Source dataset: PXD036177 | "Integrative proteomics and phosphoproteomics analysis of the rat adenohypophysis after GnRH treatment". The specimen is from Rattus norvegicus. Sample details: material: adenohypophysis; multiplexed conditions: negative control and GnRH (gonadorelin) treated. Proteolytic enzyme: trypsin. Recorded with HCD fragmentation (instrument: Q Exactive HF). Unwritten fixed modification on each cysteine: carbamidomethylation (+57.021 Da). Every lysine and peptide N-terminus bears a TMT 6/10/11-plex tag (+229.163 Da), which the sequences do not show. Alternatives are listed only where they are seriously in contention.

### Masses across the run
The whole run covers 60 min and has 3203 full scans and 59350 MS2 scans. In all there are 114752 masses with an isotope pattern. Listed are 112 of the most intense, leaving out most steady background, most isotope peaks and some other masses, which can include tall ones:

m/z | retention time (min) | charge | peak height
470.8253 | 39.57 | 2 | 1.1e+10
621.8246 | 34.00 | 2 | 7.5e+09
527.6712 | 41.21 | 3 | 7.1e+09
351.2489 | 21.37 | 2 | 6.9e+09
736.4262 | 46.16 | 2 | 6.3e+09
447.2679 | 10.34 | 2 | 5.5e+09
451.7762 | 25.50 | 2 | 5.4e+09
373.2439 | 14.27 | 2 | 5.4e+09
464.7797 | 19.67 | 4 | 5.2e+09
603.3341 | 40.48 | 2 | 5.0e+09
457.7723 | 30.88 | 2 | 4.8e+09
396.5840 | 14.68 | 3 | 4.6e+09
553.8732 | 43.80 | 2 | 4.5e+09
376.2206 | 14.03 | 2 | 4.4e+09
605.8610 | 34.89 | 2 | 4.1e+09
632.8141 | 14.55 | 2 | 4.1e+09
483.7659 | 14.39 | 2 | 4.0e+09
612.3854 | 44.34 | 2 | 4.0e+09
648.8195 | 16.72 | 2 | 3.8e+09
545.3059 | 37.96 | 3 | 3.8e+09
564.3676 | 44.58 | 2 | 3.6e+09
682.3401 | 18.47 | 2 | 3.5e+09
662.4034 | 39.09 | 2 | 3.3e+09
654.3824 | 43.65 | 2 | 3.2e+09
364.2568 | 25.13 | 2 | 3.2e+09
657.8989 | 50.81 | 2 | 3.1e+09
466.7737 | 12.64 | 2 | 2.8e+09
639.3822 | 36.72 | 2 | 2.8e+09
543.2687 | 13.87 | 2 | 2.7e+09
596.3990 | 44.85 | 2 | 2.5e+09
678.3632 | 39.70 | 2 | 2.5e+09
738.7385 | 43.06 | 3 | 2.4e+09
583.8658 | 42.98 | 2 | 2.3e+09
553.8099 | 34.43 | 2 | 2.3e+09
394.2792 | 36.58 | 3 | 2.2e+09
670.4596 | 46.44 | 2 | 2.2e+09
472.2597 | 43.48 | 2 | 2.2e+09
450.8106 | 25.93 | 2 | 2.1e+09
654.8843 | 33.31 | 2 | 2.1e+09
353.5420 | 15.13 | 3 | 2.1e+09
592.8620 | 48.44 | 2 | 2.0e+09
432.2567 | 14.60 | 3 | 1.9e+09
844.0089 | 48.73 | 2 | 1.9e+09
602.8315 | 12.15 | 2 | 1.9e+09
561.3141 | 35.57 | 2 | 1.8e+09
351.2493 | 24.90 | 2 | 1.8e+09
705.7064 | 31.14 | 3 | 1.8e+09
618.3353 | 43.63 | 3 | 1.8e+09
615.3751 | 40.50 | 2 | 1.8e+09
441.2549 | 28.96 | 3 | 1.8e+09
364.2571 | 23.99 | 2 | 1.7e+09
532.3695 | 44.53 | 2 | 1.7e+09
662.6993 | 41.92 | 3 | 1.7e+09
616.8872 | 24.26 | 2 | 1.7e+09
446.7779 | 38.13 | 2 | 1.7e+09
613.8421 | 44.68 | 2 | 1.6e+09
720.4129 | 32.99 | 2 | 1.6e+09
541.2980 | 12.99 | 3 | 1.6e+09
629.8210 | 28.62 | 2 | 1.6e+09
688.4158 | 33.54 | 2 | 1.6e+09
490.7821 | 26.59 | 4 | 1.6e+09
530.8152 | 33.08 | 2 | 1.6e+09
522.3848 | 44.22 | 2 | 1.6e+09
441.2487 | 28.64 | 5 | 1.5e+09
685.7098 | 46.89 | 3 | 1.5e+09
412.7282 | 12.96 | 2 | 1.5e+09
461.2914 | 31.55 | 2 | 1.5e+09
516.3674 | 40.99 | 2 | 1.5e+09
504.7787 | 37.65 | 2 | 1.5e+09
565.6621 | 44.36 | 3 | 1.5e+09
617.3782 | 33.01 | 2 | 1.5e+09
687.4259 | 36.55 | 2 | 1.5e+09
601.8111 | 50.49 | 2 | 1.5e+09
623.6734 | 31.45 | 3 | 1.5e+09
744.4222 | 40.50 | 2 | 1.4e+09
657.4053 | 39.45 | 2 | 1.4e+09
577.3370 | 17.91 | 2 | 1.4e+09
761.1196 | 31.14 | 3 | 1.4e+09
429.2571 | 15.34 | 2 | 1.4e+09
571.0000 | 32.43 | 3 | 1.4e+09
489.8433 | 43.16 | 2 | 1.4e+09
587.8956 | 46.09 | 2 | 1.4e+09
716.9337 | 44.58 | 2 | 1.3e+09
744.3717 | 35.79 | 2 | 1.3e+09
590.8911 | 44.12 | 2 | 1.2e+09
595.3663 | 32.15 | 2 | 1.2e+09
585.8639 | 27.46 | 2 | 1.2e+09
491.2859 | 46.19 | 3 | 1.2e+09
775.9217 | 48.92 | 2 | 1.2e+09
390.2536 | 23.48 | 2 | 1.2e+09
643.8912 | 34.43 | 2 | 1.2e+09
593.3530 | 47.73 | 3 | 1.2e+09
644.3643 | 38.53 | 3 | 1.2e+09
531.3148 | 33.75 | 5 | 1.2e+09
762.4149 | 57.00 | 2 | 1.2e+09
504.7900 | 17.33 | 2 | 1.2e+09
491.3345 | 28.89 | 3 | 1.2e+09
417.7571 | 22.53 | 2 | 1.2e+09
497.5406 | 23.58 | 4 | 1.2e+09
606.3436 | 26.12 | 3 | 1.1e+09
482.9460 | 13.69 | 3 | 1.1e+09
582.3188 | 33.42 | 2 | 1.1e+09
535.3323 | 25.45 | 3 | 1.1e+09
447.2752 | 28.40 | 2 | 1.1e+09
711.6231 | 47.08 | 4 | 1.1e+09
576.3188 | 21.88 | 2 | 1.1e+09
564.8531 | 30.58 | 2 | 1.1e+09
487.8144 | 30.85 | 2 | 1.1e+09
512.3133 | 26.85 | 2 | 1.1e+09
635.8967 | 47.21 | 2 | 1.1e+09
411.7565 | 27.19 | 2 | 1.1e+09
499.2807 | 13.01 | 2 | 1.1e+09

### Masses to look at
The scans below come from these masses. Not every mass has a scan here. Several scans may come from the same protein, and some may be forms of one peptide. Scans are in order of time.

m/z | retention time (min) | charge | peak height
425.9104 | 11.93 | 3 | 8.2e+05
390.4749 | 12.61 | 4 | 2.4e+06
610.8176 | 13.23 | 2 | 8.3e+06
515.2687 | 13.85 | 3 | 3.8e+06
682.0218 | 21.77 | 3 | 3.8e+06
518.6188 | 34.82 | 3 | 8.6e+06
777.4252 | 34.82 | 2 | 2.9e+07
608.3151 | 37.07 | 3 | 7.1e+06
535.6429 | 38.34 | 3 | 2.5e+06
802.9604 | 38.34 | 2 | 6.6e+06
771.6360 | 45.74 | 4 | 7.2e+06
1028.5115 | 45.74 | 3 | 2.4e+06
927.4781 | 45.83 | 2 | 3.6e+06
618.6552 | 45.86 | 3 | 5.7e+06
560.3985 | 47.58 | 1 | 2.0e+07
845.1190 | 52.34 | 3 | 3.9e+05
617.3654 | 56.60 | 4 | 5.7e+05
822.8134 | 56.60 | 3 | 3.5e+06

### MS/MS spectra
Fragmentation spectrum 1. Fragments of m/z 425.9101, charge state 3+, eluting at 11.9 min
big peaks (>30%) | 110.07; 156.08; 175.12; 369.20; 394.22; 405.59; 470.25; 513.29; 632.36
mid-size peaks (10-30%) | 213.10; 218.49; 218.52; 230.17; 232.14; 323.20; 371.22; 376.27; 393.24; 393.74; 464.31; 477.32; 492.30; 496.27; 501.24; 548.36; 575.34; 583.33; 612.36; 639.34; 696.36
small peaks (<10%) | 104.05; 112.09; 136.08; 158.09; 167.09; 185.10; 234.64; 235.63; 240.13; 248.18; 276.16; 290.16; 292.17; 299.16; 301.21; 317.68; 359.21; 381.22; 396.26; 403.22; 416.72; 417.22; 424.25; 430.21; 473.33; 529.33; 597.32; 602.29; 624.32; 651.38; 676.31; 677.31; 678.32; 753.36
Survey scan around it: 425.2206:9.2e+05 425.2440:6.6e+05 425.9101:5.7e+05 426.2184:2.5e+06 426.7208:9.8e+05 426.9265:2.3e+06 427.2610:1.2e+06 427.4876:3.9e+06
First choice: EHTMATK (confidence 98%)
Protein: Brefeldin A-inhibited guanine nucleotide-exchange protein 2 (Arfgef2, Q7TSU1)
Peak annotations:
- 110.07: H immonium
- 230.17: whole tag
- 548.36: y3
- 376.27: y1
- 477.32: y2
- 496.27: b2
- 299.16: b3^2
- 290.16: b3-H2O^2
- 104.05: M immonium
- 359.21: b1
- 597.32: b3

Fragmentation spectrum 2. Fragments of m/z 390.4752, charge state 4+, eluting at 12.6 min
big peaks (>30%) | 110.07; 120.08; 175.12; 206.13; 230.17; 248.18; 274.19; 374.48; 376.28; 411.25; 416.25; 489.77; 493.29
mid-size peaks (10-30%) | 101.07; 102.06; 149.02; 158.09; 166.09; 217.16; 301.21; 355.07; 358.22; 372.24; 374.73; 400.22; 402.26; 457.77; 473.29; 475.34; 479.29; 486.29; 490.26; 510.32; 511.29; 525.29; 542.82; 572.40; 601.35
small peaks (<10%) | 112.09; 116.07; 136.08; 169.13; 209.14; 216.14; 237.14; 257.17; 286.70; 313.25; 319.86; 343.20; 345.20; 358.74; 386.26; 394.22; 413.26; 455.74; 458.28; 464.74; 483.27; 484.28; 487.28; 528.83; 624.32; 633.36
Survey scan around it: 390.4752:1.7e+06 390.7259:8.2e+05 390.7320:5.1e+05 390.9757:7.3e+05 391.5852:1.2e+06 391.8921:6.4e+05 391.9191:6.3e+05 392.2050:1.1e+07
First choice: KEDM[Oxidation]AVHVR (confidence 99%)
Protein: E3 ubiquitin-protein ligase HUWE1 (Huwe1, P51593)
Peak annotations:
- 416.25: b3^2
- 411.25: y3
- 110.07: H immonium
- 175.12: y1
- 274.19: y2
- 493.29: y4-NH3
- 206.13: y3^2
- 230.17: whole tag
- 374.48: p-CH4SO^4
- 489.77: b4^2
- 525.29: b5^2
- 510.32: y4
- 374.73: p-CH4SO^4 13C
- 158.09: y1-NH3
- 102.06: E immonium
- 112.09: R-NH3 immonium
- 394.22: y3-NH3
- 237.14: int(VH)
- 358.74: b2^2
- 209.14: int(VH-CO)

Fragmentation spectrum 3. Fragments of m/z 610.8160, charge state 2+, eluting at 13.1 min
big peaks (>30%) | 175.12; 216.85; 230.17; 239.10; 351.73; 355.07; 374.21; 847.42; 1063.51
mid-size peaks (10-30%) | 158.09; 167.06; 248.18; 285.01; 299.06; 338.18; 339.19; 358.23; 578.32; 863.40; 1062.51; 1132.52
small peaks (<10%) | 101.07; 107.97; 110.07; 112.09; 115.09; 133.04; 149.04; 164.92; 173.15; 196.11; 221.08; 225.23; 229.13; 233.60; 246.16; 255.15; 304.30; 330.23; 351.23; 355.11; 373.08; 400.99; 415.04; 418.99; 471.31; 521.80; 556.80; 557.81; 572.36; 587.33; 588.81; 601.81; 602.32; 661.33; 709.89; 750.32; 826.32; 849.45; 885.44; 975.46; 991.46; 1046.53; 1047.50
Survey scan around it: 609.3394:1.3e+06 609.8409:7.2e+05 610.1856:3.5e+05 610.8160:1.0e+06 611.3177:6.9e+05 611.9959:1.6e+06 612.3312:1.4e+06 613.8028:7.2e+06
First choice: QLTCDQAR (confidence 99%)
Protein: Reversion-inducing-cysteine-rich protein with kazal motifs (Reck, A0A8I5ZRL0)
Peak annotations:
- 175.12: y1
- 374.21: y3
- 230.17: whole tag
- 847.42: b5
- 358.23: b1
- 863.40: y7
- 158.09: y1-NH3
- 572.36: b3
- 330.23: a1
- 471.31: b2
- 750.32: y6
- 112.09: R-NH3 immonium
- 1046.53: b7
- 975.46: b6
- 229.13: y2-NH3
- 101.07: Q immonium
- 601.81: p-H2O^2
- 133.04: C(cam) immonium
- 246.16: y2

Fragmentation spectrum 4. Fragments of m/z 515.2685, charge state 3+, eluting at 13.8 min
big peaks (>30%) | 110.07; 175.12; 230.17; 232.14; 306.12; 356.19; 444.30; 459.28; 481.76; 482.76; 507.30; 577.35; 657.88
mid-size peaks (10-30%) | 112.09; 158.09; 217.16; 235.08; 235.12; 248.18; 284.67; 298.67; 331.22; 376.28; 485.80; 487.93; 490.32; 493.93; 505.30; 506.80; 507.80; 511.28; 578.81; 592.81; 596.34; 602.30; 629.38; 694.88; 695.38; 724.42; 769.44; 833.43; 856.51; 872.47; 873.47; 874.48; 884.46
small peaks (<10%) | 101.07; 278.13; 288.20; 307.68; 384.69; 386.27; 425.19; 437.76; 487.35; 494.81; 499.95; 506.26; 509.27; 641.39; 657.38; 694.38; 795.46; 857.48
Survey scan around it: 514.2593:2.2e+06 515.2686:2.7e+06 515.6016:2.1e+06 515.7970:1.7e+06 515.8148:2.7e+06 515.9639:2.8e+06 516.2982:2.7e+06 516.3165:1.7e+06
First choice: TQHN[Deamidated]GM[Oxidation]NNIIR (confidence 99%)
Protein: E3 ubiquitin-protein ligase HUWE1 (Huwe1, P51593)
Peak annotations:
- 230.17: whole tag
- 175.12: y1
- 110.07: H immonium
- 459.28: b2
- 356.19: b4^2
- 769.44: y7-CH4SO
- 884.46: y8-CH4SO
- 629.38: y5
- 493.93: p-CH4SO^3
- 112.09: R-NH3 immonium
- 331.22: b1
- 298.67: b3^2
- 596.34: b3
- 158.09: y1-NH3
- 833.43: y7
- 509.27: p-H2O^3
- 384.69: b5^2
- 288.20: y2
- 101.07: Q immonium

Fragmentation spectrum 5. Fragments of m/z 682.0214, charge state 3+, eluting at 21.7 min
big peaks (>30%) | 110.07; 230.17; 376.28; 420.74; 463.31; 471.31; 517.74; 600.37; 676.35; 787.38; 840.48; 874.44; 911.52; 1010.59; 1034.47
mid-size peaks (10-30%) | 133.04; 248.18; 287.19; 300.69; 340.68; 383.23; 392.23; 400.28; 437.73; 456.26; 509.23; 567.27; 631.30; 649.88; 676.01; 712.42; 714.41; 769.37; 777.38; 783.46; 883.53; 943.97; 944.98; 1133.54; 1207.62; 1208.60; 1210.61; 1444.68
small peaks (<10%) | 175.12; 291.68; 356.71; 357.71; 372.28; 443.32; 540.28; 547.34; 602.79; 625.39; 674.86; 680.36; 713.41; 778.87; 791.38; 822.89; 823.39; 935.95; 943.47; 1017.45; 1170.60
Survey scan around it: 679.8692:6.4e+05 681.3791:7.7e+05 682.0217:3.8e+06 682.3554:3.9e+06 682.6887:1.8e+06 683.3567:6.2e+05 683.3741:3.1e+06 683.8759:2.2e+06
First choice: GLAPGSAGAVCCNHSK (confidence 99%)
Protein: Reversion-inducing-cysteine-rich protein with kazal motifs (Reck, A0A8I5ZRL0)
Peak annotations:
- 463.31: y2
- 471.31: b3
- 911.52: b9
- 676.35: p-NH3^3
- 1034.47: y6
- 600.37: y3
- 230.17: whole tag
- 376.28: y1
- 517.74: y6^2
- 1010.59: b10
- 787.38: y13^2
- 840.48: b8
- 110.07: H immonium
- 874.44: y5
- 400.28: b2
- 714.41: y4
- 300.69: y3^2
- 712.42: b6
- 676.01: p-H2O^3
- 133.04: C(cam) immonium
- 567.27: y7^2
- 783.46: b7
- 509.23: y6-NH3^2
- 631.30: y9^2
- 1133.54: y7
- 437.73: y5^2
- 287.19: b1
- 883.53: a9
- 1444.68: b13
- 625.39: b5
- 823.39: y14^2 13C
- 372.28: a2
- 357.71: y4^2
- 1017.45: y6-NH3
- 822.89: y14^2
- 1170.60: b11
- 778.87: y13-NH3^2
- 791.38: b14^2
- 291.68: y3-H2O^2
- 443.32: a3
- 602.79: y8^2

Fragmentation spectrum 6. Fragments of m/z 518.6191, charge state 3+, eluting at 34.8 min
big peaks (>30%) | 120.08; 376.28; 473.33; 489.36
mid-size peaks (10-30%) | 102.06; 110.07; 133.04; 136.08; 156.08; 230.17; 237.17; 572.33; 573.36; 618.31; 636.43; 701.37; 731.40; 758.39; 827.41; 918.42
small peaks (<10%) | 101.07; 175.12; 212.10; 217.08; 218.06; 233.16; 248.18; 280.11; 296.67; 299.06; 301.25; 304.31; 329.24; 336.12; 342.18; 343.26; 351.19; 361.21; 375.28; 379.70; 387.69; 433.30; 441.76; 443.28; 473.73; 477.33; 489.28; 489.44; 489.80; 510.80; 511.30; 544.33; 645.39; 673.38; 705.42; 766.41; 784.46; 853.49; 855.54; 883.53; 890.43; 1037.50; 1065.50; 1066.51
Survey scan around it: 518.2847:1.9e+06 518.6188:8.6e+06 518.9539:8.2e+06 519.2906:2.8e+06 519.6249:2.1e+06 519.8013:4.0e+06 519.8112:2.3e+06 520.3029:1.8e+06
First choice: VNEEGCFIK (confidence 99%)
Protein: Tetraspanin (Tspan6, A0A8I6A7Q5)
Peak annotations:
- 376.28: y1
- 120.08: F immonium
- 489.36: y2
- 636.43: y3
- 572.33: b3
- 230.17: whole tag
- 102.06: E immonium
- 758.39: b5
- 701.37: b4
- 133.04: C(cam) immonium
- 918.42: b6
- 443.28: b2
- 890.43: a6
- 329.24: b1
- 544.33: a3
- 1066.51: b7 13C
- 1065.50: b7
- 301.25: a1
- 853.49: y5
- 1037.50: a7
- 218.06: int(GC)

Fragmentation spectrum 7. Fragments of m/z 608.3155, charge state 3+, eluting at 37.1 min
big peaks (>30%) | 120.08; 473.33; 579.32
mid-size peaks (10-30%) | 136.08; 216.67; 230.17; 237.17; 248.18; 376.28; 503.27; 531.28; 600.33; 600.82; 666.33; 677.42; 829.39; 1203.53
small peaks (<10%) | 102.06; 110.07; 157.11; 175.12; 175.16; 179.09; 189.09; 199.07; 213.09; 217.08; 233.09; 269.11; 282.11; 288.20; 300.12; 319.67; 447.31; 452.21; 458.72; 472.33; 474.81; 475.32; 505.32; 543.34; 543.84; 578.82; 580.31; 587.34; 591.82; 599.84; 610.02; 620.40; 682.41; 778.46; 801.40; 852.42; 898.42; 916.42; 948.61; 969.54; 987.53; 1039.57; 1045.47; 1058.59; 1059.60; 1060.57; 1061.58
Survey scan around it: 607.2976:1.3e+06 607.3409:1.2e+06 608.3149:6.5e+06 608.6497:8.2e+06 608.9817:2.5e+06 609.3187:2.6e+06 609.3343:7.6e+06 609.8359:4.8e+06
First choice: GTN[Deamidated]YYSETGFPK (confidence 95%)
Protein: Tetraspanin (Tspan6, A0A8I6A7Q5)
Peak annotations:
- 473.33: y2
- 120.08: F immonium
- 666.33: b4
- 136.08: Y immonium
- 503.27: b3
- 376.28: y1
- 230.17: whole tag
- 829.39: b5
- 237.17: y2^2
- 677.42: y4
- 1203.53: b9
- 102.06: E immonium
- 916.42: b6
- 898.42: b6-H2O
- 1045.47: b7
- 217.08: int(TN[Deamidated])
- 620.40: y3
- 778.46: y5
- 199.07: int(TN[Deamidated]-H2O)
- 801.40: a5
- 189.09: int(TN[Deamidated]-CO)

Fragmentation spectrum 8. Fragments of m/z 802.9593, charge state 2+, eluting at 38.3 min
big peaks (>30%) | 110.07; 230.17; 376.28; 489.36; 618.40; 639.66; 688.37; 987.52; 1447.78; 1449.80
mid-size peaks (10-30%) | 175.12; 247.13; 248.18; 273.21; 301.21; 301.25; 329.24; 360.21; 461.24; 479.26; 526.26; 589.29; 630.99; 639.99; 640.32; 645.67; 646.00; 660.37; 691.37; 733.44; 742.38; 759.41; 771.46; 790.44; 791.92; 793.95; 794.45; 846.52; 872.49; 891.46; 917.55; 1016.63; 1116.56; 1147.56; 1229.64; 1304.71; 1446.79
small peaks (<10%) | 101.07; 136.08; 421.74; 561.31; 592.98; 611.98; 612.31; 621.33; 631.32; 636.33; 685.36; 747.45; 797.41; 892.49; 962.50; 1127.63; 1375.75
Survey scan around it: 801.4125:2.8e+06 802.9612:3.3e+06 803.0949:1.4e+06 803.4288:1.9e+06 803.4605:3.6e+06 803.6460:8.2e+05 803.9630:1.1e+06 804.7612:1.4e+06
First choice: ACQVALDEIK (confidence 99%)
Protein: Brefeldin A-inhibited guanine nucleotide-exchange protein 2 (Arfgef2, Q7TSU1)
Peak annotations:
- 230.17: whole tag
- 376.28: y1
- 618.40: y3
- 987.52: b7
- 688.37: b4
- 489.36: y2
- 917.55: y6
- 759.41: b5
- 742.38: b5-NH3
- 589.29: b3
- 1116.56: b8
- 794.45: p-NH3^2
- 301.21: b1
- 846.52: y5
- 733.44: y4
- 793.95: p-H2O^2
- 872.49: b6
- 1229.64: b9
- 461.24: b2
- 660.37: a4
- 1304.71: y9
- 273.21: a1
- 1016.63: y7
- 561.31: a3
- 101.07: Q immonium

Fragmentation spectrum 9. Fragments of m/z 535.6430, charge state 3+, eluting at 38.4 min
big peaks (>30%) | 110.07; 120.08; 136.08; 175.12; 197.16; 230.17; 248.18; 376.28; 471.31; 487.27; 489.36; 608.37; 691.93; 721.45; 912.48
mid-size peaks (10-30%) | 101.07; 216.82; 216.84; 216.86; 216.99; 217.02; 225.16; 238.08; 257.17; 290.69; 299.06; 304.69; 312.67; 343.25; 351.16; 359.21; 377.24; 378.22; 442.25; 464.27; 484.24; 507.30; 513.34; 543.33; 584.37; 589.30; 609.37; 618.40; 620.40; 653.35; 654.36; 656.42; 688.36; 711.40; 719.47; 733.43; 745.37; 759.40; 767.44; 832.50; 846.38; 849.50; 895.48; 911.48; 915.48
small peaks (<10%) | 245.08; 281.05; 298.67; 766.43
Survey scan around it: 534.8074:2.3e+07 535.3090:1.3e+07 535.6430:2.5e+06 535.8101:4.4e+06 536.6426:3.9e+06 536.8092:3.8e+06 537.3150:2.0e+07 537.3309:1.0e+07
Same neutral mass as scan 8, at another charge and at about the same time. Shared peaks include scan 8's b3, b4, b5, y1, y2, y3 and y4.
First choice: ACQVALDEIK (confidence 99%)
Protein: Brefeldin A-inhibited guanine nucleotide-exchange protein 2 (Arfgef2, Q7TSU1)
Peak annotations:
- 376.28: y1
- 230.17: whole tag
- 489.36: y2
- 589.30: b3
- 759.40: b5
- 733.43: y4
- 688.36: b4
- 101.07: Q immonium
- 618.40: y3

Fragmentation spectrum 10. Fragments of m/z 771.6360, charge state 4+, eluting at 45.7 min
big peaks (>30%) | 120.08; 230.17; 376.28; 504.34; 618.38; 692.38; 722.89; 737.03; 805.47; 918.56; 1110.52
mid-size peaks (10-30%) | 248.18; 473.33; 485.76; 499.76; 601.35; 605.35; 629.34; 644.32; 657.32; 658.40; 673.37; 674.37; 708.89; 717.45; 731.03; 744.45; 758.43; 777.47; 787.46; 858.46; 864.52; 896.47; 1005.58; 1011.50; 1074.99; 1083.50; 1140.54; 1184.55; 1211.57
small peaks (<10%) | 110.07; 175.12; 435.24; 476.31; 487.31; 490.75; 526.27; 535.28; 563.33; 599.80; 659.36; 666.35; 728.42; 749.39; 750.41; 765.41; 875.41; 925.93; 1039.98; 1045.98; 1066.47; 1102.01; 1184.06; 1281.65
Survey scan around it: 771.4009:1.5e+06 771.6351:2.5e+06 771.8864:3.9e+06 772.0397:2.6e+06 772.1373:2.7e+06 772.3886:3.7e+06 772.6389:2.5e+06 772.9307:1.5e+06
First choice: FVESILSNNTTDDHCQEFVNQK (confidence 99%)
Protein: E3 ubiquitin-protein ligase HUWE1 (Huwe1, P51593)
Peak annotations:
- 618.38: y3
- 805.47: b5
- 376.28: y1
- 692.38: b4
- 120.08: F immonium
- 504.34: y2
- 1110.52: b17^2
- 230.17: whole tag
- 918.56: b6
- 674.37: b4-H2O
- 717.45: y4
- 605.35: b3
- 787.46: b5-H2O
- 601.35: y3-NH3
- 1083.50: y16^2
- 1074.99: y16-NH3^2
- 777.47: a5
- 864.52: y5
- 1005.58: b7
- 1184.06: b18^2
- 487.31: y2-NH3
- 875.41: y12^2
- 1045.98: b16^2
- 476.31: b2
- 110.07: H immonium
- 925.93: y13^2
- 1102.01: b17-NH3^2
- 1039.98: y15^2
- 1281.65: y8

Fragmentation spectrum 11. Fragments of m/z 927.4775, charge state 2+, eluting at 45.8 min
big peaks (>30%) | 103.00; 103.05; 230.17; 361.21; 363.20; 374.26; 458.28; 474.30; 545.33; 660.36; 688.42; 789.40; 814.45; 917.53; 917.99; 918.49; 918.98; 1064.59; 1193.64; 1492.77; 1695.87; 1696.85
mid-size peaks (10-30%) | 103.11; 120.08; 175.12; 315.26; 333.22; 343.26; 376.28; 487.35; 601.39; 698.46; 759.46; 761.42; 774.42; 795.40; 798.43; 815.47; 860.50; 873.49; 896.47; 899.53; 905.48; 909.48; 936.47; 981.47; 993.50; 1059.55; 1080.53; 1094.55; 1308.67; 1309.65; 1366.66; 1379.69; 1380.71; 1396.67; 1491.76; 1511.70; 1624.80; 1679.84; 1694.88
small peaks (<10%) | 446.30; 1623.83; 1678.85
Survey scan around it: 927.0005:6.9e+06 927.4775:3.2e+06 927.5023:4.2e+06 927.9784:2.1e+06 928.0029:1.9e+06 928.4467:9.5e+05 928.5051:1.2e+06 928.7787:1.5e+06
First choice: LDSTQVGEFLGDSTR (confidence 99%)
Protein: Brefeldin A-inhibited guanine nucleotide-exchange protein 2 (Arfgef2, Q7TSU1)
Peak annotations:
- 230.17: whole tag
- 363.20: y3
- 458.28: b2
- 1396.67: y13
- 175.12: y1
- 343.26: b1
- 774.42: b5
- 873.49: b6
- 1491.76: b12
- 981.47: y9
- 1059.55: b8
- 795.40: y7
- 1511.70: y14
- 315.26: a1
- 1679.84: b14
- 1080.53: y10
- 120.08: F immonium

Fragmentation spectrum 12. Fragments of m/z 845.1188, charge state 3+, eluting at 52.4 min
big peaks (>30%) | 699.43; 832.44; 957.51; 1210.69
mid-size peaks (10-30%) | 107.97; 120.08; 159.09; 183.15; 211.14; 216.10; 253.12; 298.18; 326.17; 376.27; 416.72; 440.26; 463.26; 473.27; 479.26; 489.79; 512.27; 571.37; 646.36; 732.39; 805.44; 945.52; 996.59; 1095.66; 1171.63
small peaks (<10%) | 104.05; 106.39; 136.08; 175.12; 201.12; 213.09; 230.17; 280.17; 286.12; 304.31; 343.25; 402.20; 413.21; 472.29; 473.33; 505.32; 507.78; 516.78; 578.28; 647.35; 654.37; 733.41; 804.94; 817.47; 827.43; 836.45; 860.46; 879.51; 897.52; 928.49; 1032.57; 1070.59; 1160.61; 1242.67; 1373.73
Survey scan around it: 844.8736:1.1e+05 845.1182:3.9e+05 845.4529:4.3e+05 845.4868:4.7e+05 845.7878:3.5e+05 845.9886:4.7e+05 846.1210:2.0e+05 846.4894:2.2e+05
First choice: TVSEWISQMATLPQASNLATR (confidence 99%)
Protein: E3 ubiquitin-protein ligase HUWE1 (Huwe1, P51593)
Peak annotations:
- 957.51: y9
- 832.44: b5
- 945.52: b6
- 646.36: b4
- 159.09: W immonium
- 1171.63: y11
- 479.26: y9^2
- 732.39: y7
- 230.17: whole tag
- 1160.61: b8
- 1242.67: y12
- 1070.59: y10
- 175.12: y1
- 1032.57: b7
- 104.05: M immonium
- 860.46: y8
- 1373.73: y13

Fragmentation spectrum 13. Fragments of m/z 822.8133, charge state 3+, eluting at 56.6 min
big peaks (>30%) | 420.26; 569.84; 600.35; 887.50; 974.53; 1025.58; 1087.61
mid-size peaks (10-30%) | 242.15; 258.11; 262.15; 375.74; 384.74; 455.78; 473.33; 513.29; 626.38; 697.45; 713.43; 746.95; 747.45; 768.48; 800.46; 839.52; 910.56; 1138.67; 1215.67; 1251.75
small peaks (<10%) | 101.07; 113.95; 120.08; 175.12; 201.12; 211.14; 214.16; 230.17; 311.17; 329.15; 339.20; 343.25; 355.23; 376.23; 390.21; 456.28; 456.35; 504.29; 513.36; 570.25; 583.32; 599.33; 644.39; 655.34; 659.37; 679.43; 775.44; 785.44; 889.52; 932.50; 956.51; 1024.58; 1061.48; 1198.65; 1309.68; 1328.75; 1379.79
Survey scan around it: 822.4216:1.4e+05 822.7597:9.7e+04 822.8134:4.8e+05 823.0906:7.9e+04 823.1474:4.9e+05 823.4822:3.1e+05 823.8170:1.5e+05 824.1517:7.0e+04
First choice: LLGPSAAADILQLSSSLPLQSR (confidence 99%)
Protein: E3 ubiquitin-protein ligase HUWE1 (Huwe1, P51593)
Peak annotations:
- 600.35: y5
- 1025.58: b9
- 974.53: y9
- 887.50: y8
- 1087.61: y10
- 1138.67: b10
- 768.48: b6
- 800.46: y7
- 1215.67: y11
- 1251.75: b11
- 713.43: y6
- 242.15: int(LQ)
- 258.11: int(AAD)
- 262.15: y2
- 839.52: b7
- 910.56: b8
- 697.45: b5
- 583.32: y5-NH3
- 1328.75: y12
- 175.12: y1
- 101.07: Q immonium
- 201.12: int(LS)
- 390.21: y3
- 1198.65: y11-NH3
- 343.25: b1
- 230.17: whole tag
- 355.23: int(ILQ)
- 339.20: int(PLQ)
- 329.15: int(AAAD)
- 214.16: int(LQ-CO)
- 679.43: b5-H2O
- 513.36: b3
- 599.33: y11-H2O^2
- 211.14: int(LP)

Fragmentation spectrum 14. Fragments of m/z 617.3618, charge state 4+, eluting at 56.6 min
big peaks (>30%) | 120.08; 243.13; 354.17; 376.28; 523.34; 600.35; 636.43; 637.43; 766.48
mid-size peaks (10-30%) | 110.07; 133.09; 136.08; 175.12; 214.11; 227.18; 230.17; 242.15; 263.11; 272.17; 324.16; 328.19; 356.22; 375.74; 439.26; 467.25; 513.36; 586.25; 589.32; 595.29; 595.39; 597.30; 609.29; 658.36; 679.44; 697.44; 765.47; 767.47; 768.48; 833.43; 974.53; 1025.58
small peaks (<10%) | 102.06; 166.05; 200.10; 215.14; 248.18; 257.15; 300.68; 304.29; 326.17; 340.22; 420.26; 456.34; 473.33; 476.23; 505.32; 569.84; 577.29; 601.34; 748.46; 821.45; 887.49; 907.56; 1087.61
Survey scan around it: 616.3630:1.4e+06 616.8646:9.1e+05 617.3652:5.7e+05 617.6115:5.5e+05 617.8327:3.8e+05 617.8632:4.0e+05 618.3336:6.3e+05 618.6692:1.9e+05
Same neutral mass as scan 13, in a different charge state and at about the same time. Shared peaks include that scan's b5, b6, b9, y1, y5, y8, y9 and y10.
First choice: LLGPSAAADILQLSSSLPLQSR (confidence 90%)
Protein: E3 ubiquitin-protein ligase HUWE1 (Huwe1, P51593)
Peak annotations:
- 600.35: y5
- 230.17: whole tag
- 768.48: b6
- 679.44: b5-H2O
- 974.53: y9
- 1025.58: b9
- 175.12: y1
- 513.36: b3
- 697.44: b5
- 1087.61: y10
- 887.49: y8
- 456.34: b2
- 300.68: y5^2

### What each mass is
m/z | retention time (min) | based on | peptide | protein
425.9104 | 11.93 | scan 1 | EHTMATK | Arfgef2
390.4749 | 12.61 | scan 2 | KEDM[Oxidation]AVHVR | Huwe1
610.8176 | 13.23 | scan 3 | QLTCDQAR | Reck
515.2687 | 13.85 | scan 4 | TQHN[Deamidated]GM[Oxidation]NNIIR | Huwe1
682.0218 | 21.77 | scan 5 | GLAPGSAGAVCCNHSK | Reck
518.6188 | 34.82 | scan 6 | VNEEGCFIK | Tspan6
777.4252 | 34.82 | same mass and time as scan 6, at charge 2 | VNEEGCFIK | Tspan6
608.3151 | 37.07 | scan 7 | GTN[Deamidated]YYSETGFPK | Tspan6
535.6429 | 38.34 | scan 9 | ACQVALDEIK | Arfgef2
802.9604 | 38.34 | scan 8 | ACQVALDEIK | Arfgef2
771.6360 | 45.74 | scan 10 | FVESILSNNTTDDHCQEFVNQK | Huwe1
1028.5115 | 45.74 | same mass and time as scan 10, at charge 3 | FVESILSNNTTDDHCQEFVNQK | Huwe1
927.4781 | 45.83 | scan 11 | LDSTQVGEFLGDSTR | Arfgef2
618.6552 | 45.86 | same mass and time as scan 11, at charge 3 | LDSTQVGEFLGDSTR | Arfgef2
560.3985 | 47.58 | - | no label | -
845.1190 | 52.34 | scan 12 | TVSEWISQMATLPQASNLATR | Huwe1
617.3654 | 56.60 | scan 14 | LLGPSAAADILQLSSSLPLQSR | Huwe1
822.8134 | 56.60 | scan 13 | LLGPSAAADILQLSSSLPLQSR | Huwe1

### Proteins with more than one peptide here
- Scans 1, 8, 9 and 11: 3 peptides of Brefeldin A-inhibited guanine nucleotide-exchange protein 2 (Arfgef2, Q7TSU1). These scans cover residues 35-44, 695-709 and 841-847 of its 1791 residues.
- Scans 2, 4, 10, 12, 13 and 14: 5 peptides of E3 ubiquitin-protein ligase HUWE1 (Huwe1, P51593). These scans cover residues 852-873, 1585-1605, 2281-2291, 2657-2678 and 4094-4102 of its 4454 residues.
- Scans 3 and 5: 2 peptides of Reversion-inducing-cysteine-rich protein with kazal motifs (Reck, A0A8I5ZRL0). These scans cover residues 27-42 and 740-747 of its 999 residues.
- Scans 6 and 7: 2 peptides of Tetraspanin (Tspan6, A0A8I6A7Q5). These scans cover residues 164-175 and 192-200 of its 245 residues.